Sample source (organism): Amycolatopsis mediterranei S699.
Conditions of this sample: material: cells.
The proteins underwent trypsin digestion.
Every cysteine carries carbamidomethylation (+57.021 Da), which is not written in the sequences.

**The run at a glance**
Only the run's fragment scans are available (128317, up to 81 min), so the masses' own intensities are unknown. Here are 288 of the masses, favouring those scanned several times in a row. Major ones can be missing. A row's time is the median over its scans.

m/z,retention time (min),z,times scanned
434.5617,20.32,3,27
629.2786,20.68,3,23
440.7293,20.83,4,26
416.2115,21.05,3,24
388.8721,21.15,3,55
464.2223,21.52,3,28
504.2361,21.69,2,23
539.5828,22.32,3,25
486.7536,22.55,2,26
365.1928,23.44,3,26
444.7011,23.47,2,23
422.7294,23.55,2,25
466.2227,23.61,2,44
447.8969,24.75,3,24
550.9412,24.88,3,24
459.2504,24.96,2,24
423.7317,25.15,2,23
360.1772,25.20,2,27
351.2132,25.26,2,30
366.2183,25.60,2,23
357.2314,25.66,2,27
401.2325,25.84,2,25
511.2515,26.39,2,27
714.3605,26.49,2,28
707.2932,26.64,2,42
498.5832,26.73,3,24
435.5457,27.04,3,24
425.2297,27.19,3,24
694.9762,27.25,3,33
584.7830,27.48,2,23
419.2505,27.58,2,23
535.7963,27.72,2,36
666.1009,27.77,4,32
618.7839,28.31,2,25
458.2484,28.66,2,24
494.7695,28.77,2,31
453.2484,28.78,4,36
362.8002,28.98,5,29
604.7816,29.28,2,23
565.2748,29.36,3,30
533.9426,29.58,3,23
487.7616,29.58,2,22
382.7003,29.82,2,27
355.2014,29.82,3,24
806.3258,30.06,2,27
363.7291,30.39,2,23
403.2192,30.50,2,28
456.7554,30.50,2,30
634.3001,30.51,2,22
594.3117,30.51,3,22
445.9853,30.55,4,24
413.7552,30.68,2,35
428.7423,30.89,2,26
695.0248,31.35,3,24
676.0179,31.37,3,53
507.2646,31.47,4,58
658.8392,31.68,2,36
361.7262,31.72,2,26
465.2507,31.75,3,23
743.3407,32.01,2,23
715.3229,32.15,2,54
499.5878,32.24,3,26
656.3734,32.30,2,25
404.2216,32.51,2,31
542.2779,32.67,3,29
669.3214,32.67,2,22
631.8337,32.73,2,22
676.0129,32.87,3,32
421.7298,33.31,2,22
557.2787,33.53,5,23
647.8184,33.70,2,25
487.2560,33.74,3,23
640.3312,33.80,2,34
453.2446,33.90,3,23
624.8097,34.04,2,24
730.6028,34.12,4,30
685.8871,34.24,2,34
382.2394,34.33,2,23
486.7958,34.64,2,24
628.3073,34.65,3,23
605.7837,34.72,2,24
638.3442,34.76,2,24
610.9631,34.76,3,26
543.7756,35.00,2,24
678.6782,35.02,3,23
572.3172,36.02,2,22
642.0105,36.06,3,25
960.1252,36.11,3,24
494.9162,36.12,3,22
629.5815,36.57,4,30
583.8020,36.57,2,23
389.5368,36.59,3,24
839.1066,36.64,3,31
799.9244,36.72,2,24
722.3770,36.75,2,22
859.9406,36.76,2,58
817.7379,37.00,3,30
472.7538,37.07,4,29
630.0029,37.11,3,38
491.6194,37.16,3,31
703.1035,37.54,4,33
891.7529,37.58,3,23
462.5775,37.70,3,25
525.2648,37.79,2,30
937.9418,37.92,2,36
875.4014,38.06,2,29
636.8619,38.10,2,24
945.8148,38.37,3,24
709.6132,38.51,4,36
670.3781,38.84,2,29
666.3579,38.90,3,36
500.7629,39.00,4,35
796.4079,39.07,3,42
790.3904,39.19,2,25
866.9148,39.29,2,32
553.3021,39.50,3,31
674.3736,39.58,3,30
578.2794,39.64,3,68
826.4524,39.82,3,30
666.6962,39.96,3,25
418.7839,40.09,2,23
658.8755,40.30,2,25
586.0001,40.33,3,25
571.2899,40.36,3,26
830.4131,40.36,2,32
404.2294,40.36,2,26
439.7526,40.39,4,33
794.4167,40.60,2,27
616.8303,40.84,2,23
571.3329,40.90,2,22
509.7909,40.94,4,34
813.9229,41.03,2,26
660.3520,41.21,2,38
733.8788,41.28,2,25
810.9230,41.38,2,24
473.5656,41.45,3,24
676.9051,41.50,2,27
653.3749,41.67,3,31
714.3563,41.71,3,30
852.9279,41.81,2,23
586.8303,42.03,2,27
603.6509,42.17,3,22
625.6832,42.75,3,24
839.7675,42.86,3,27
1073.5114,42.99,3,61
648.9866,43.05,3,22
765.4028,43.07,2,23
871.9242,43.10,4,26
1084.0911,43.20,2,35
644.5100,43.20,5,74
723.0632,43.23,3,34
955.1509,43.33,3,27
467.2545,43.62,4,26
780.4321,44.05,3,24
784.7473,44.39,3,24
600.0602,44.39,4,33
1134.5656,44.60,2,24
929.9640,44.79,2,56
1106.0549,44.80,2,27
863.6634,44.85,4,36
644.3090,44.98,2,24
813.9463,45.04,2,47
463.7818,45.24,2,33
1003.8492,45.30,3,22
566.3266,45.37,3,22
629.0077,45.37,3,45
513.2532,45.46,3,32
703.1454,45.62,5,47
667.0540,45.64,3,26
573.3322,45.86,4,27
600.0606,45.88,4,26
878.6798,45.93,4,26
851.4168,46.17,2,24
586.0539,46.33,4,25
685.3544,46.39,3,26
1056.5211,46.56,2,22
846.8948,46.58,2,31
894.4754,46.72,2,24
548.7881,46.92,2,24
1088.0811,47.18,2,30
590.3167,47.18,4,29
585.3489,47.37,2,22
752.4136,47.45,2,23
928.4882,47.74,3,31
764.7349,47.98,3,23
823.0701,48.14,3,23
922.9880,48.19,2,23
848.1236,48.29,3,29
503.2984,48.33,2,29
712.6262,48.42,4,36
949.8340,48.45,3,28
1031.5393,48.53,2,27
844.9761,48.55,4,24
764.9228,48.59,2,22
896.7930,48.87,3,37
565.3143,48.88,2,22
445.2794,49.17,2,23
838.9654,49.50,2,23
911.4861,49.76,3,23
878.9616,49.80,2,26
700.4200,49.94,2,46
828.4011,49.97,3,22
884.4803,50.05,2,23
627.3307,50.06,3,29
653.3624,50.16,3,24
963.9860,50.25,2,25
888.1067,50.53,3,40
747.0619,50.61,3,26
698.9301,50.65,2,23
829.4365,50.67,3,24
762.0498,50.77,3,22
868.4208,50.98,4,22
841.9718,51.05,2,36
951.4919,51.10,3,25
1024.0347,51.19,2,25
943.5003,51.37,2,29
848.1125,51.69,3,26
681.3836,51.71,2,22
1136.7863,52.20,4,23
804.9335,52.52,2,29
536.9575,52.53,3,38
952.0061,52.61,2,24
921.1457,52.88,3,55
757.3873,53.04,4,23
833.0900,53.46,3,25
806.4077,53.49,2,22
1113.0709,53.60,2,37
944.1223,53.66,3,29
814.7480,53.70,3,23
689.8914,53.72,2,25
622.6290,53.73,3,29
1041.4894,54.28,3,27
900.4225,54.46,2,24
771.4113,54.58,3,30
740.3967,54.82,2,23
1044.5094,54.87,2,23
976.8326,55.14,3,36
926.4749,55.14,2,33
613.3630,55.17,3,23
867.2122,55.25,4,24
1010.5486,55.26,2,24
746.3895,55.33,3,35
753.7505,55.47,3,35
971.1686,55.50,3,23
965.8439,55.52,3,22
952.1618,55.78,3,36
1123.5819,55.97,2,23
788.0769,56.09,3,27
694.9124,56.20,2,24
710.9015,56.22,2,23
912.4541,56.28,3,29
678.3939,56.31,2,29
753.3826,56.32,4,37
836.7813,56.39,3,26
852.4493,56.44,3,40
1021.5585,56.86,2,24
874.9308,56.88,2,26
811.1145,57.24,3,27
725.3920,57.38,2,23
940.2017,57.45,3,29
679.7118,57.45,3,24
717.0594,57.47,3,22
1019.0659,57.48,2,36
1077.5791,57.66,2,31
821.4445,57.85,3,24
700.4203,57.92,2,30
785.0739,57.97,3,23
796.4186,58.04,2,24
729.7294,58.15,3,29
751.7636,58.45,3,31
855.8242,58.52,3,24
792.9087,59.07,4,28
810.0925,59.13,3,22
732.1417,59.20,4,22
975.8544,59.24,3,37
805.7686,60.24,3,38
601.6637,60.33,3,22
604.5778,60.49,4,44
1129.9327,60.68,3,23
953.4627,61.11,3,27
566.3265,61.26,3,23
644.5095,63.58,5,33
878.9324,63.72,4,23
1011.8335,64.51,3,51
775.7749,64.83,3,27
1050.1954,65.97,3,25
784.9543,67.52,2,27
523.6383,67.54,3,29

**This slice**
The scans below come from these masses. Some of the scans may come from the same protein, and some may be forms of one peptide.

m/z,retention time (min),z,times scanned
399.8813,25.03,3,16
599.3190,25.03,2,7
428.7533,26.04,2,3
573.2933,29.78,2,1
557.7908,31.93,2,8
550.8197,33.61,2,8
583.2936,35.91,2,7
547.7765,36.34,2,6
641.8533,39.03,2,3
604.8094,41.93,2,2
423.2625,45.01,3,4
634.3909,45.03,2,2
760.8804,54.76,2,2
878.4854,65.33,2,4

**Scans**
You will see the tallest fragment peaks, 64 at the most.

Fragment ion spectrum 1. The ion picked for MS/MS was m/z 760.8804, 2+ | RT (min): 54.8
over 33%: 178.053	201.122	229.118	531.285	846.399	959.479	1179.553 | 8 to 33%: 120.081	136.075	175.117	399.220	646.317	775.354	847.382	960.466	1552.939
Interpreted peaks: y(9) 959.479 | y(8) 846.399 | y(11) 1179.553 | b(2) 229.118 | y(5) 531.285 | a(2) 201.122 | y(7) 775.354 | b(4) 399.220 | y(1) 175.117 | y(6) 646.317 | Y immonium 136.075
First choice: DLLGYLAEDVGEAR
Confidence: almost certain, 99%
Could also be: none

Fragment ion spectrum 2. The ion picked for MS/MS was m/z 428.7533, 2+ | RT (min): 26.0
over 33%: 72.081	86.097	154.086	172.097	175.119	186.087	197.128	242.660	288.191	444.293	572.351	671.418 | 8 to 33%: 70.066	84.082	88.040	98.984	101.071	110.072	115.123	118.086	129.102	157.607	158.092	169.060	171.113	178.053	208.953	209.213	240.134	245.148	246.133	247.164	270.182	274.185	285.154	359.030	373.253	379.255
Interpreted peaks: y(4) 444.293 | y(5) 572.351 | b(2) 186.087 | V immonium 72.081 | y(1) 175.119 | y(6) 671.418 | int AVV 270.182 | b(3) 285.154 | y(3) 373.253 | b(2)-NH3 169.060 | y(2) 274.185 | Q immonium 101.071 | a(2) 158.092
First choice: ANVQAVVR
Confidence: almost certain, 99%
Could also be: none

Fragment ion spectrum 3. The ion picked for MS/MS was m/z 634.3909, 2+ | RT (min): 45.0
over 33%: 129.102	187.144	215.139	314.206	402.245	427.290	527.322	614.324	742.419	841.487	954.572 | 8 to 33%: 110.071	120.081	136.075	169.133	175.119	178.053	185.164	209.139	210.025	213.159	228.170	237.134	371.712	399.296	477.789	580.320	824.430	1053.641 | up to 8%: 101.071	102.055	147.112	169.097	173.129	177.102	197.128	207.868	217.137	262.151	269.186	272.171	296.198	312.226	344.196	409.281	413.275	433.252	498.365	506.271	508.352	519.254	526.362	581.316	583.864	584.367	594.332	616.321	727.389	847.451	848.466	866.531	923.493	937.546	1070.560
Interpreted peaks: y(6) 614.324 | b(2) 215.139 | b(3) 314.206 | y(7) 742.419 | y(8) 841.487 | a(2) 187.144 | y(9) 954.572 | y(4) 402.245 | y(10) 2+ 527.322 | b(4) 427.290 | y(10) 1053.641 | y(9) 2+ 477.789 | int LV 213.159 | y(1) 175.119 | int LV-CO 185.164 | y(7) 2+ 371.712 | int VK 228.170 | a(4) 399.296 | b(4)-H2O 409.281 | b(2)-H2O 197.128 | b(5) 526.362 | b(3)-H2O 296.198 | int VLV 312.226 | b(5)-H2O 508.352 | y(11) 2+ 583.864 | b(8) 866.531 | y(9)-NH3 937.546 | a(5) 498.365
First choice: TLVLVKPDGVAR
Confidence: almost certain, 99%
Could also be: none

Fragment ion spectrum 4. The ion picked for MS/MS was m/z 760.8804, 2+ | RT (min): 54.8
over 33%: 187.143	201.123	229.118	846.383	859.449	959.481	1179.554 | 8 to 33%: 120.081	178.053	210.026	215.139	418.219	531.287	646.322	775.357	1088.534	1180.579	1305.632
The same precursor as scan 1 and at about the same time. Recurring here: that scan's b(2), y(5), y(6), y(7), y(8), y(9) and y(11).
Interpreted peaks: y(11) 1179.554 | y(9) 959.481 | y(8) 846.383 | b(2) 229.118 | a(2) 201.123 | y(7) 775.357 | y(5) 531.287 | y(6) 646.322
First choice: DLLGYLAEDVGEAR
Confidence: almost certain, 99%
Could also be: none

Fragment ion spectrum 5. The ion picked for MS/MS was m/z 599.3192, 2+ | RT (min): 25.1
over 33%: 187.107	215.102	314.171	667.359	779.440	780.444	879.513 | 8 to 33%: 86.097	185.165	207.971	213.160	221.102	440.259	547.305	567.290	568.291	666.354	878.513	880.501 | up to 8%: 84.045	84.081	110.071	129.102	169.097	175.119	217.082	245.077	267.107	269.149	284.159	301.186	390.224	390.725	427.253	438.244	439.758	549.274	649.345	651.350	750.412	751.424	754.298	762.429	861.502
Interpreted peaks: y(6) 779.440 | y(5) 666.354 | L/I immonium 86.097 | y(1) 175.119 | K-NH3 immonium 84.081 | y(6) 2+ 390.224 | E-H2O immonium 84.045
First choice: M(ox)LGTIKEYAR
Confidence: highly likely, 90%
Could also be: none

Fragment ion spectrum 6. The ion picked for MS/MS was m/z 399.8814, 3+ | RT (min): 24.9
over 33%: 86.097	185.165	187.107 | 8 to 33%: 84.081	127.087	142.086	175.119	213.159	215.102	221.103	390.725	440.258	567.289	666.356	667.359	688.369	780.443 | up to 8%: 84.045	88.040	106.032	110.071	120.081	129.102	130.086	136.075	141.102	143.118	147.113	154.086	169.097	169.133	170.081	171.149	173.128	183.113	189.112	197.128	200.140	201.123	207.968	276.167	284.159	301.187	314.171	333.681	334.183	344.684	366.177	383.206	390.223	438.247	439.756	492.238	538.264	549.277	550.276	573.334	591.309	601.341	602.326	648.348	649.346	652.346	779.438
The same neutral mass as scan 5, in a different charge state and at about the same time. Shared peaks include that scan's y(1), y(5), y(6) and y(6) 2+.
Interpreted peaks: L/I immonium 86.097 | y(5) 666.356 | y(1) 175.119 | K-NH3 immonium 84.081 | y(6) 779.438 | y(6) 2+ 390.223 | y(5) 2+ 333.681 | b(2)-CH4SO 197.128 | y(5)-H2O 648.348 | E-H2O immonium 84.045 | y(4) 538.264 | Y immonium 136.075
First choice: M(ox)LGTIKEYAR
Confidence: highly likely, 90%
Could also be: none

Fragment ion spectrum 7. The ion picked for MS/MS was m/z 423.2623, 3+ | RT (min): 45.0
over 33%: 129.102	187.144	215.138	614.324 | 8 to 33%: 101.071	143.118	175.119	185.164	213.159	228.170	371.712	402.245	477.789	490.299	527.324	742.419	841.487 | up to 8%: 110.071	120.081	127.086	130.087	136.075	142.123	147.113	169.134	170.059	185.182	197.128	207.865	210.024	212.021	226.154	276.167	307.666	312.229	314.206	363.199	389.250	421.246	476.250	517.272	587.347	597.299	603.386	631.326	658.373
Same neutral mass as scan 3, at another charge and at about the same time. Shared peaks include scan 3's y(1), y(4), y(6), y(7), y(7) 2+, y(8), y(9) 2+ and y(10) 2+.
Interpreted peaks: a(2) 187.144 | y(6) 614.324 | b(2) 215.138 | int LV 213.159 | int LV-CO 185.164 | y(4) 402.245 | y(7) 2+ 371.712 | y(10) 2+ 527.324 | y(8) 841.487 | y(7) 742.419 | int VK 228.170 | y(1) 175.119 | y(9) 2+ 477.789 | b(2)-H2O 197.128 | y(5) 517.272 | y(6) 2+ 307.666 | y(8) 2+ 421.246 | y(7)-NH3 2+ 363.199 | y(6)-NH3 597.299 | b(3) 314.206 | int VLV 312.229 | int KP 226.154
First choice: TLVLVKPDGVAR
Confidence: almost certain, 99%
Could also be: none

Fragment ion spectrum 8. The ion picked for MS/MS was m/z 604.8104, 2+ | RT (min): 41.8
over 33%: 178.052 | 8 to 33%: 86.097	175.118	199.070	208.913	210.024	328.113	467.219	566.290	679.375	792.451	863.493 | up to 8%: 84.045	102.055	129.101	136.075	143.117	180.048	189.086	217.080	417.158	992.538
Interpreted peaks: y(5) 679.375 | L/I immonium 86.097 | y(4) 566.290 | y(6) 792.451 | y(7) 863.493 | y(1) 175.118 | b(2)-H2O 199.070 | y(3) 467.219 | b(3)-H2O 328.113 | E immonium 102.055 | Y immonium 136.075 | y(8) 992.538 | b(2) 217.080 | b(4) 417.158 | a(2) 189.086 | E-H2O immonium 84.045
First choice: DTEALLVYER
Confidence: almost certain, 99%
Could also be: none

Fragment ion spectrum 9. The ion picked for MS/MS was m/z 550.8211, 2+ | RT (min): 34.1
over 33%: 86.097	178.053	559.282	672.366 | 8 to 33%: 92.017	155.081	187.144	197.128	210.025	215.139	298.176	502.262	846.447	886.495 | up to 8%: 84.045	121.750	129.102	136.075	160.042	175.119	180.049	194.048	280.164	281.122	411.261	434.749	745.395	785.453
Interpreted peaks: y(7) 559.282 | L/I immonium 86.097 | y(8) 672.366 | b(3)-H2O 298.176 | a(2) 187.144 | y(6) 502.262 | b(2) 215.139 | b(2)-H2O 197.128 | y(10) 886.495 | int GP 155.081 | y(9) 785.453 | y(1)-H2O 129.102 | y(10)-H2O 2+ 434.749 | b(4)-H2O 411.261
First choice: LTTLIGPGGSGK
Confidence: highly likely, 90%
Could also be: none

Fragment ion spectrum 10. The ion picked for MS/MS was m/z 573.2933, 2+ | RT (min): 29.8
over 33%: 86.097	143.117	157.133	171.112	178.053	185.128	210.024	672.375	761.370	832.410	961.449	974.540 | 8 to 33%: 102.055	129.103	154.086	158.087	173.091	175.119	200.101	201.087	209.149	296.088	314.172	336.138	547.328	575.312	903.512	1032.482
Interpreted peaks: L/I immonium 86.097 | y(7) 761.370 | b(2) 185.128 | y(8) 832.410 | a(2) 157.133 | y(9) 961.449 | y(1) 175.119 | y(5) 575.312 | int AE 201.087 | b(3) 314.172 | y(10) 1032.482 | E immonium 102.055 | int AE-CO 173.091
First choice: LAEAGETDLAR
Confidence: almost certain, 99%
Could also be: none

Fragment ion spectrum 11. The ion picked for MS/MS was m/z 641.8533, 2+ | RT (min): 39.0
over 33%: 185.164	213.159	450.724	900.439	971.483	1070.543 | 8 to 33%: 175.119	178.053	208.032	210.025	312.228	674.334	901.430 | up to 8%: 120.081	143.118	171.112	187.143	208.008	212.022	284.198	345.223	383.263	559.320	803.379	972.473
Interpreted peaks: y(8) 900.439 | b(2) 213.159 | y(8) 2+ 450.724 | a(2) 185.164 | y(10) 1070.543 | y(9) 971.483 | b(3) 312.228 | y(1) 175.119 | y(6) 674.334 | y(3) 345.223 | y(5) 559.320 | y(7) 803.379 | int VA 171.112 | int VA-CO 143.118 | b(4) 383.263
First choice: LVVAPEDVDAVR
Confidence: almost certain, 99%
Could also be: none

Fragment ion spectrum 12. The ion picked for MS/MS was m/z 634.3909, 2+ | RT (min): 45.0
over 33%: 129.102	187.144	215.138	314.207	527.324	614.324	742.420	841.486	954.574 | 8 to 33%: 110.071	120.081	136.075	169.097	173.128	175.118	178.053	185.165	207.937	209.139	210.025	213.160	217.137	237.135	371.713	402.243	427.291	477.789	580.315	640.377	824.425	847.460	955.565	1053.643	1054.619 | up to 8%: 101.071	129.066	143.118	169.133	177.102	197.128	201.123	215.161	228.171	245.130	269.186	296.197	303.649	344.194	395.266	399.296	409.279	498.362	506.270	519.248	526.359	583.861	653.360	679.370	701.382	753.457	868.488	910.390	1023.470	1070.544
The same precursor as scan 3 and at about the same time. Recurring here: that scan's y(7), y(7) 2+, y(8), y(9), y(9) 2+, y(10), y(10) 2+ and y(11) 2+.
Interpreted peaks: y(6) 614.324 | b(2) 215.138 | y(7) 742.420 | b(3) 314.207 | y(8) 841.486 | y(9) 954.574 | a(2) 187.144 | y(10) 2+ 527.324 | y(4) 402.243 | b(4) 427.291 | y(10) 1053.643 | y(9) 2+ 477.789 | y(1) 175.118 | int LV 213.160 | y(7) 2+ 371.713 | int LV-CO 185.165 | b(2)-H2O 197.128 | b(4)-H2O 409.279 | int VK 228.171 | b(5) 526.359 | a(4) 399.296 | b(3)-H2O 296.197 | a(5) 498.362 | y(11) 2+ 583.861
First choice: TLVLVKPDGVAR
Confidence: almost certain, 99%
Could also be: none

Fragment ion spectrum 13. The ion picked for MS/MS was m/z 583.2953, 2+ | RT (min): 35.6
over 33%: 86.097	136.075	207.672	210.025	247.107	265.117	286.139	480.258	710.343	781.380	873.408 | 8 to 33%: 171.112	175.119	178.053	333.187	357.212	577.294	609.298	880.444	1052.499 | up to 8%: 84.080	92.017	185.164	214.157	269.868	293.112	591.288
Interpreted peaks: y(7) 781.380 | L/I immonium 86.097 | b(3) 286.139 | y(8) 880.444 | y(1) 175.119 | y(10) 1052.499 | y(5) 577.294 | b(2) 171.112
First choice: LGDVGFTEATR
Confidence: almost certain, 99%
Could also be: none
Further peaks fit a co-eluting peptide: EYYTEFGTR, 2+, precursor 583.26. Ions: b(2) 293.112 | y(3) 333.187 | y(4) 480.258 | y(5) 609.298 | y(6) 710.343 | y(7) 873.408

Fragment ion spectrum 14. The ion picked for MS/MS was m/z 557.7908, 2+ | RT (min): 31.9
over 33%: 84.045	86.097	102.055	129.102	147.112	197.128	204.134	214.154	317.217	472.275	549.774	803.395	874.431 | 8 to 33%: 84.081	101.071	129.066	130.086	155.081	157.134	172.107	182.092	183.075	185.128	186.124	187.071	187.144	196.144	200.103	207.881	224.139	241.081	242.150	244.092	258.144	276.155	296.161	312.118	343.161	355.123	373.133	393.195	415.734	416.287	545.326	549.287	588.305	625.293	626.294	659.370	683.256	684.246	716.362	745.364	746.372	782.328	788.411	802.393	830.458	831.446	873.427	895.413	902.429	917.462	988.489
Interpreted peaks: y(4) 472.275 | a(2) 214.154 | L/I immonium 86.097 | y(1)-H2O 129.102 | y(1) 147.112 | E immonium 102.055 | E-H2O immonium 84.045 | K-NH3 immonium 84.081 | a(1) 101.071 | y(2) 276.155 | b(7)-H2O 625.293 | y(1)-NH3 130.086 | b(2) 242.150 | y(8) 802.393 | y(2)-H2O 258.144 | b(2)-H2O 224.139 | y(9) 873.427 | b(3)-NH3 296.161 | y(7) 745.364
First choice: QLAGGTDPVEK
Confidence: almost certain, 99%
Could also be: none
Further peaks fit a co-eluting peptide: QAEENEVLGK, 2+, precursor 558.78. Ions: b(2) 200.103 | y(2) 204.134 | y(3) 317.217 | y(4) 416.287 | y(5) 545.326 | y(6) 659.370 | y(7) 788.411 | y(9) 988.489

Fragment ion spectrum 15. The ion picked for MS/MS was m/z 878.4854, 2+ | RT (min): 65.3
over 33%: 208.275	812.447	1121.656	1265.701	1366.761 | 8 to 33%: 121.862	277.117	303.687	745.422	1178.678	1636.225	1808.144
Interpreted peaks: y(11) 1121.656 | y(8) 812.447 | y(14) 1366.761 | y(13) 1265.701 | b(2) 277.117 | y(12) 1178.678
First choice: EFITSGPLVALAVEGPR
Confidence: highly likely, 90%
Could also be: none

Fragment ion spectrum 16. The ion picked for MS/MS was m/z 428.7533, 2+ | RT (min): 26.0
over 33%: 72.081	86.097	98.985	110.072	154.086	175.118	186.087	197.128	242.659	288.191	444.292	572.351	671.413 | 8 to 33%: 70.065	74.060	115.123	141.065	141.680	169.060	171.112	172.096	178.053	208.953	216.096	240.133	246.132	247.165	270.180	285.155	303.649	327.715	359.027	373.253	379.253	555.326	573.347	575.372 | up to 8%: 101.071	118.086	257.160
The same precursor as scan 2 and at about the same time. Recurring here: that scan's b(2), b(3), y(1), y(3), y(4), y(5) and y(6).
Interpreted peaks: b(2) 186.087 | y(5) 572.351 | y(4) 444.292 | V immonium 72.081 | y(6) 671.413 | y(1) 175.118 | b(2)-NH3 169.060 | b(3) 285.155 | y(5)-NH3 555.326 | y(3) 373.253 | int AVV 270.180 | a(3) 257.160 | Q immonium 101.071
First choice: ANVQAVVR
Confidence: almost certain, 99%
Could also be: none

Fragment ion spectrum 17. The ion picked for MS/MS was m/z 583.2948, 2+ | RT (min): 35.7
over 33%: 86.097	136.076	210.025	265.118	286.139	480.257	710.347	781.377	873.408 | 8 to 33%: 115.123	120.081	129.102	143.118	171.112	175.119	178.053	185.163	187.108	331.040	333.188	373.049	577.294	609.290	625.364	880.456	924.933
The same precursor as scan 13 and at about the same time. Shared peaks include that scan's b(2), b(3), y(1), y(5), y(7) and y(8).
Interpreted peaks: y(7) 781.377 | L/I immonium 86.097 | b(3) 286.139 | y(1) 175.119 | y(5) 577.294 | F immonium 120.081 | y(8) 880.456 | b(2) 171.112 | a(2) 143.118
First choice: LGDVGFTEATR
Confidence: almost certain, 99%
Could also be: none
Further peaks fit a co-eluting peptide: EYYTEFGTR, 2+, precursor 583.26. Ions: y(3) 333.188 | y(4) 480.257 | y(6) 710.347 | y(7) 873.408

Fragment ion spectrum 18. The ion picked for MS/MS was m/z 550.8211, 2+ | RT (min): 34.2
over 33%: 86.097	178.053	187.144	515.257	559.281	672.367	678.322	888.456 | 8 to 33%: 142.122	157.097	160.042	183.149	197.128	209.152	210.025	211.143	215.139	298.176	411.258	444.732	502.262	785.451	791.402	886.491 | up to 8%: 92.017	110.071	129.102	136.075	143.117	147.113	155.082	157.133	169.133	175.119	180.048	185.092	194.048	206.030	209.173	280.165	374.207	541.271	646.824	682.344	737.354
Same precursor as scan 9 and at about the same time. Shared peaks include scan 9's b(2), y(6), y(7), y(8), y(9) and y(10).
Interpreted peaks: L/I immonium 86.097 | y(7) 559.281 | a(2) 187.144 | y(8) 672.367 | b(2) 215.139 | b(3)-H2O 298.176 | y(6) 502.262 | b(2)-H2O 197.128 | y(10) 886.491 | y(9) 785.451 | b(4)-H2O 411.258 | y(1)-H2O 129.102 | y(7)-H2O 541.271 | int GP 155.082 | y(1) 147.113
First choice: LTTLIGPGGSGK
Confidence: almost certain, 99%
Could also be: none
Further peaks fit a co-eluting peptide: LTPLYPNER, 2+, precursor 551.80. Ions: y(1) 175.119 | y(4) 515.257 | y(5) 678.322 | y(6) 791.402 | y(7) 888.456

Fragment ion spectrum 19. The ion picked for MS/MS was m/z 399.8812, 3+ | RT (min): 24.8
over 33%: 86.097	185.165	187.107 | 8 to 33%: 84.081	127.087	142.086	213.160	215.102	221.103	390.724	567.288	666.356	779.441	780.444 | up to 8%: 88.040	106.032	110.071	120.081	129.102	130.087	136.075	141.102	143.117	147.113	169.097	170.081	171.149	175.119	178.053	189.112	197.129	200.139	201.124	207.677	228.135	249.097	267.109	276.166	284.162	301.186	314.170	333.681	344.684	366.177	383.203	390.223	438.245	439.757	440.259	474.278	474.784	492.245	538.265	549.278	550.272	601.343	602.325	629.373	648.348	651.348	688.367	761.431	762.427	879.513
Same precursor as scan 6 and at about the same time. Recurring here: that scan's y(1), y(4), y(5), y(5) 2+, y(6) and y(6) 2+.
Interpreted peaks: L/I immonium 86.097 | y(5) 666.356 | K-NH3 immonium 84.081 | y(6) 779.441 | y(6) 2+ 390.223 | y(5) 2+ 333.681 | y(1) 175.119 | y(5)-H2O 648.348 | y(4) 538.265 | b(2)-CH4SO 197.129 | y(6)-H2O 761.431 | int KEYA 492.245 | Y immonium 136.075
First choice: M(ox)LGTIKEYAR
Confidence: highly likely, 90%
Could also be: none

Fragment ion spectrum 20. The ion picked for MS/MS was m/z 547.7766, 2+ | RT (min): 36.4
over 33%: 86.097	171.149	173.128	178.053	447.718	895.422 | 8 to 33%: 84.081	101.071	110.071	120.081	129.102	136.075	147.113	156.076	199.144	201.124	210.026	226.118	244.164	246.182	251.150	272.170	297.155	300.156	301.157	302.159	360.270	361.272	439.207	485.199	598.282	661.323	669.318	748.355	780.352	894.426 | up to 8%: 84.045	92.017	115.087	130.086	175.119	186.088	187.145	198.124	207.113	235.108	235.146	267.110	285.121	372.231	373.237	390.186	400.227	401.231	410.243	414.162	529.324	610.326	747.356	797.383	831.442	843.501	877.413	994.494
Interpreted peaks: y(8) 2+ 447.718 | a(2) 173.128 | L/I immonium 86.097 | y(8) 894.426 | y(6) 669.318 | y(1) 156.076 | H immonium 110.071 | int PQA 297.155 | b(2) 201.124 | y(4) 485.199 | y(8)-NH3 2+ 439.207 | y(5) 598.282 | y(7)-NH3 780.352 | Q immonium 101.071 | y(2) 285.121 | y(3) 414.162 | y(7)-H2O 2+ 390.186 | y(7) 797.383 | y(8)-NH3 877.413 | E-H2O immonium 84.045 | y(2)-H2O 267.110
First choice: TVPQALAEEH
Confidence: almost certain, 99%
Could also be: none

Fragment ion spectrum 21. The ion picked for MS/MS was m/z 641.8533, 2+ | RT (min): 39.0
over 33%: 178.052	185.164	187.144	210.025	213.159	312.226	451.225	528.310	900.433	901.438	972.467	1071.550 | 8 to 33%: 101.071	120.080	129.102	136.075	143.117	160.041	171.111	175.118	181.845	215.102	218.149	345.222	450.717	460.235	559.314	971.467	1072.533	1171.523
Same precursor as scan 11 and at about the same time. The peaks in common include scan 11's b(2), b(3), y(1), y(3), y(5), y(8), y(8) 2+ and y(9).
Interpreted peaks: b(2) 213.159 | a(2) 185.164 | y(8) 900.433 | b(3) 312.226 | y(9) 971.467 | y(1) 175.118 | y(5) 559.314 | y(3) 345.222 | y(8) 2+ 450.717
First choice: LVVAPEDVDAVR
Confidence: almost certain, 99%
Could also be: none

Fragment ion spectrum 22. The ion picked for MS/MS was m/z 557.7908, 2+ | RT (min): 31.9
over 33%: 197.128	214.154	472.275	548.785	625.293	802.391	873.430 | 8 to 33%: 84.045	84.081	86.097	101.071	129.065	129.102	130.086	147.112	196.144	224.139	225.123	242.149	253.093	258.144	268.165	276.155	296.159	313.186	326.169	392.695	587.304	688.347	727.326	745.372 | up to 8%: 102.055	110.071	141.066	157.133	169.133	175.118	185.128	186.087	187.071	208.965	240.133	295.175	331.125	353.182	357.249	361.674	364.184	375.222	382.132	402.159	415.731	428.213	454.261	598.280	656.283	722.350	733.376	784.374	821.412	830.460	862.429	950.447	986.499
The same precursor as scan 14 and at about the same time. The peaks in common include that scan's b(2), y(1), y(2), y(4), y(7), y(8) and y(9).
Interpreted peaks: y(4) 472.275 | y(9) 873.430 | y(8) 802.391 | a(2) 214.154 | int PV 197.128 | b(7)-H2O 625.293 | prec-H2O 2+ 548.785 | y(2) 276.155 | y(7) 745.372 | b(2)-H2O 224.139 | b(2) 242.149 | y(1) 147.112 | b(3)-NH3 296.159 | y(2)-H2O 258.144 | int AG 129.065 | y(5) 587.304 | L/I immonium 86.097 | a(1) 101.071 | y(8)-H2O 2+ 392.695 | y(1)-H2O 129.102 | y(6) 688.347 | int PVE 326.169 | b(2)-NH3 225.123 | K-NH3 immonium 84.081 | E-H2O immonium 84.045 | y(1)-NH3 130.086 | b(3) 313.186 | int PV-CO 169.133 | b(3)-H2O 295.175 | b(9)-H2O 821.412 | y(7)-H2O 2+ 364.184 | b(4)-NH3 353.182 | y(3) 375.222 | b(10)-H2O 950.447 | y(8)-H2O 784.374 | y(4)-H2O 454.261 | int LA-CO 157.133 | int LA 185.128 | b(8)-H2O 722.350 | int GGTD 331.125 | E immonium 102.055 | y(9)-H2O 2+ 428.213 | int AGG 186.087
First choice: QLAGGTDPVEK
Confidence: almost certain, 99%
Could also be: none

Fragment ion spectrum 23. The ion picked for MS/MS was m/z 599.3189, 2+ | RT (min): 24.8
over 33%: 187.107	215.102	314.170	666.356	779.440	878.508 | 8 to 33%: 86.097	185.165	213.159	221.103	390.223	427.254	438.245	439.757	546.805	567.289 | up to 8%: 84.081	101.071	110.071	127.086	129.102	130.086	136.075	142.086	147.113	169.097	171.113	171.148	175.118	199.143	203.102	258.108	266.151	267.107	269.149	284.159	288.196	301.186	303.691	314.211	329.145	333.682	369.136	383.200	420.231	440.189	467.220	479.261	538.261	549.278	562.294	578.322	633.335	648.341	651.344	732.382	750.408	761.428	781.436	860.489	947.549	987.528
Same precursor as scan 5 and at about the same time. The peaks in common include scan 5's y(1), y(5), y(6) and y(6) 2+.
Interpreted peaks: y(6) 779.440 | y(5) 666.356 | y(6) 2+ 390.223 | L/I immonium 86.097 | y(6)-H2O 761.428 | y(5)-H2O 648.341 | K-NH3 immonium 84.081 | y(4) 538.261 | y(1) 175.118 | y(5) 2+ 333.682 | Y immonium 136.075
First choice: M(ox)LGTIKEYAR
Confidence: highly likely, 90%
Could also be: none

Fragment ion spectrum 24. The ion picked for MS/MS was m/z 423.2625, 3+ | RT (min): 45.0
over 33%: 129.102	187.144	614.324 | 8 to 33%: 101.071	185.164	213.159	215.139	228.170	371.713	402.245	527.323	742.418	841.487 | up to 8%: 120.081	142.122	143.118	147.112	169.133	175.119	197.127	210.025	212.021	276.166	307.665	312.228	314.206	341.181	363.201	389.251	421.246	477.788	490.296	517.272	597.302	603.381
The same precursor as scan 7 and at about the same time. The peaks in common include scan 7's y(6), y(6) 2+, y(7), y(7) 2+, y(8), y(8) 2+, y(9) 2+ and y(10) 2+.
Interpreted peaks: a(2) 187.144 | y(6) 614.324 | b(2) 215.139 | int LV 213.159 | int LV-CO 185.164 | y(4) 402.245 | y(7) 742.418 | y(7) 2+ 371.713 | y(10) 2+ 527.323 | y(8) 841.487 | int VK 228.170 | y(9) 2+ 477.788 | y(1) 175.119 | y(6) 2+ 307.665 | y(5) 517.272 | y(8) 2+ 421.246 | b(2)-H2O 197.127 | y(7)-NH3 2+ 363.201 | y(6)-NH3 597.302 | b(3) 314.206 | int VLV 312.228 | int KPD 341.181
First choice: TLVLVKPDGVAR
Confidence: almost certain, 99%
Could also be: none

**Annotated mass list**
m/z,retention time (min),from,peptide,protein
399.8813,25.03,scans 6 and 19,M(ox)LGTIKEYAR,SARP family transcriptional regulator (A0A9R0NQ20)
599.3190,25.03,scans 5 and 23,M(ox)LGTIKEYAR,SARP family transcriptional regulator (A0A9R0NQ20)
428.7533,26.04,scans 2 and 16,ANVQAVVR,SARP family transcriptional regulator (A0A9R0NQ20)
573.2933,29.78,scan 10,LAEAGETDLAR,SARP family transcriptional regulator (A0A9R0NQ20)
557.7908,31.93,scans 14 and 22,QLAGGTDPVEK,ndk
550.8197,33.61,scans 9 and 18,LTTLIGPGGSGK,SARP family transcriptional regulator (A0A9R0NQ20)
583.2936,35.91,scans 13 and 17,LGDVGFTEATR,SARP family transcriptional regulator (A0A9R0NQ20)
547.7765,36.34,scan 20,TVPQALAEEH,ndk
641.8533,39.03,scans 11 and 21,LVVAPEDVDAVR,SARP family transcriptional regulator (A0A9R0NQ20)
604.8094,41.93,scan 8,DTEALLVYER,SARP family transcriptional regulator (A0A9R0NQ20)
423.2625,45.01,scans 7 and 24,TLVLVKPDGVAR,ndk
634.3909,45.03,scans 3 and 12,TLVLVKPDGVAR,ndk
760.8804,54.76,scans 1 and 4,DLLGYLAEDVGEAR,SARP family transcriptional regulator (A0A9R0NQ20)
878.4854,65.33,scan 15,EFITSGPLVALAVEGPR,ndk

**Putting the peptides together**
- Scans 1, 2, 4, 5, 6, 8, 9, 10, 11, 13, 16, 17, 18, 19, 21 and 23: 8 peptides of SARP family transcriptional regulator (RAM_00135, A0A9R0NQ20). These scans cover residues 88-99, 201-210, 276-287, 570-579, 582-592, 918-939 and 1010-1020 of its 1037 residues.
- Scans 3, 7, 12, 14, 15, 20, 22 and 24: 4 peptides of Nucleoside diphosphate kinase (ndk, A0A9R0P2Y8). These scans cover residues 5-16, 40-49, 64-80 and 87-97 of its 136 residues.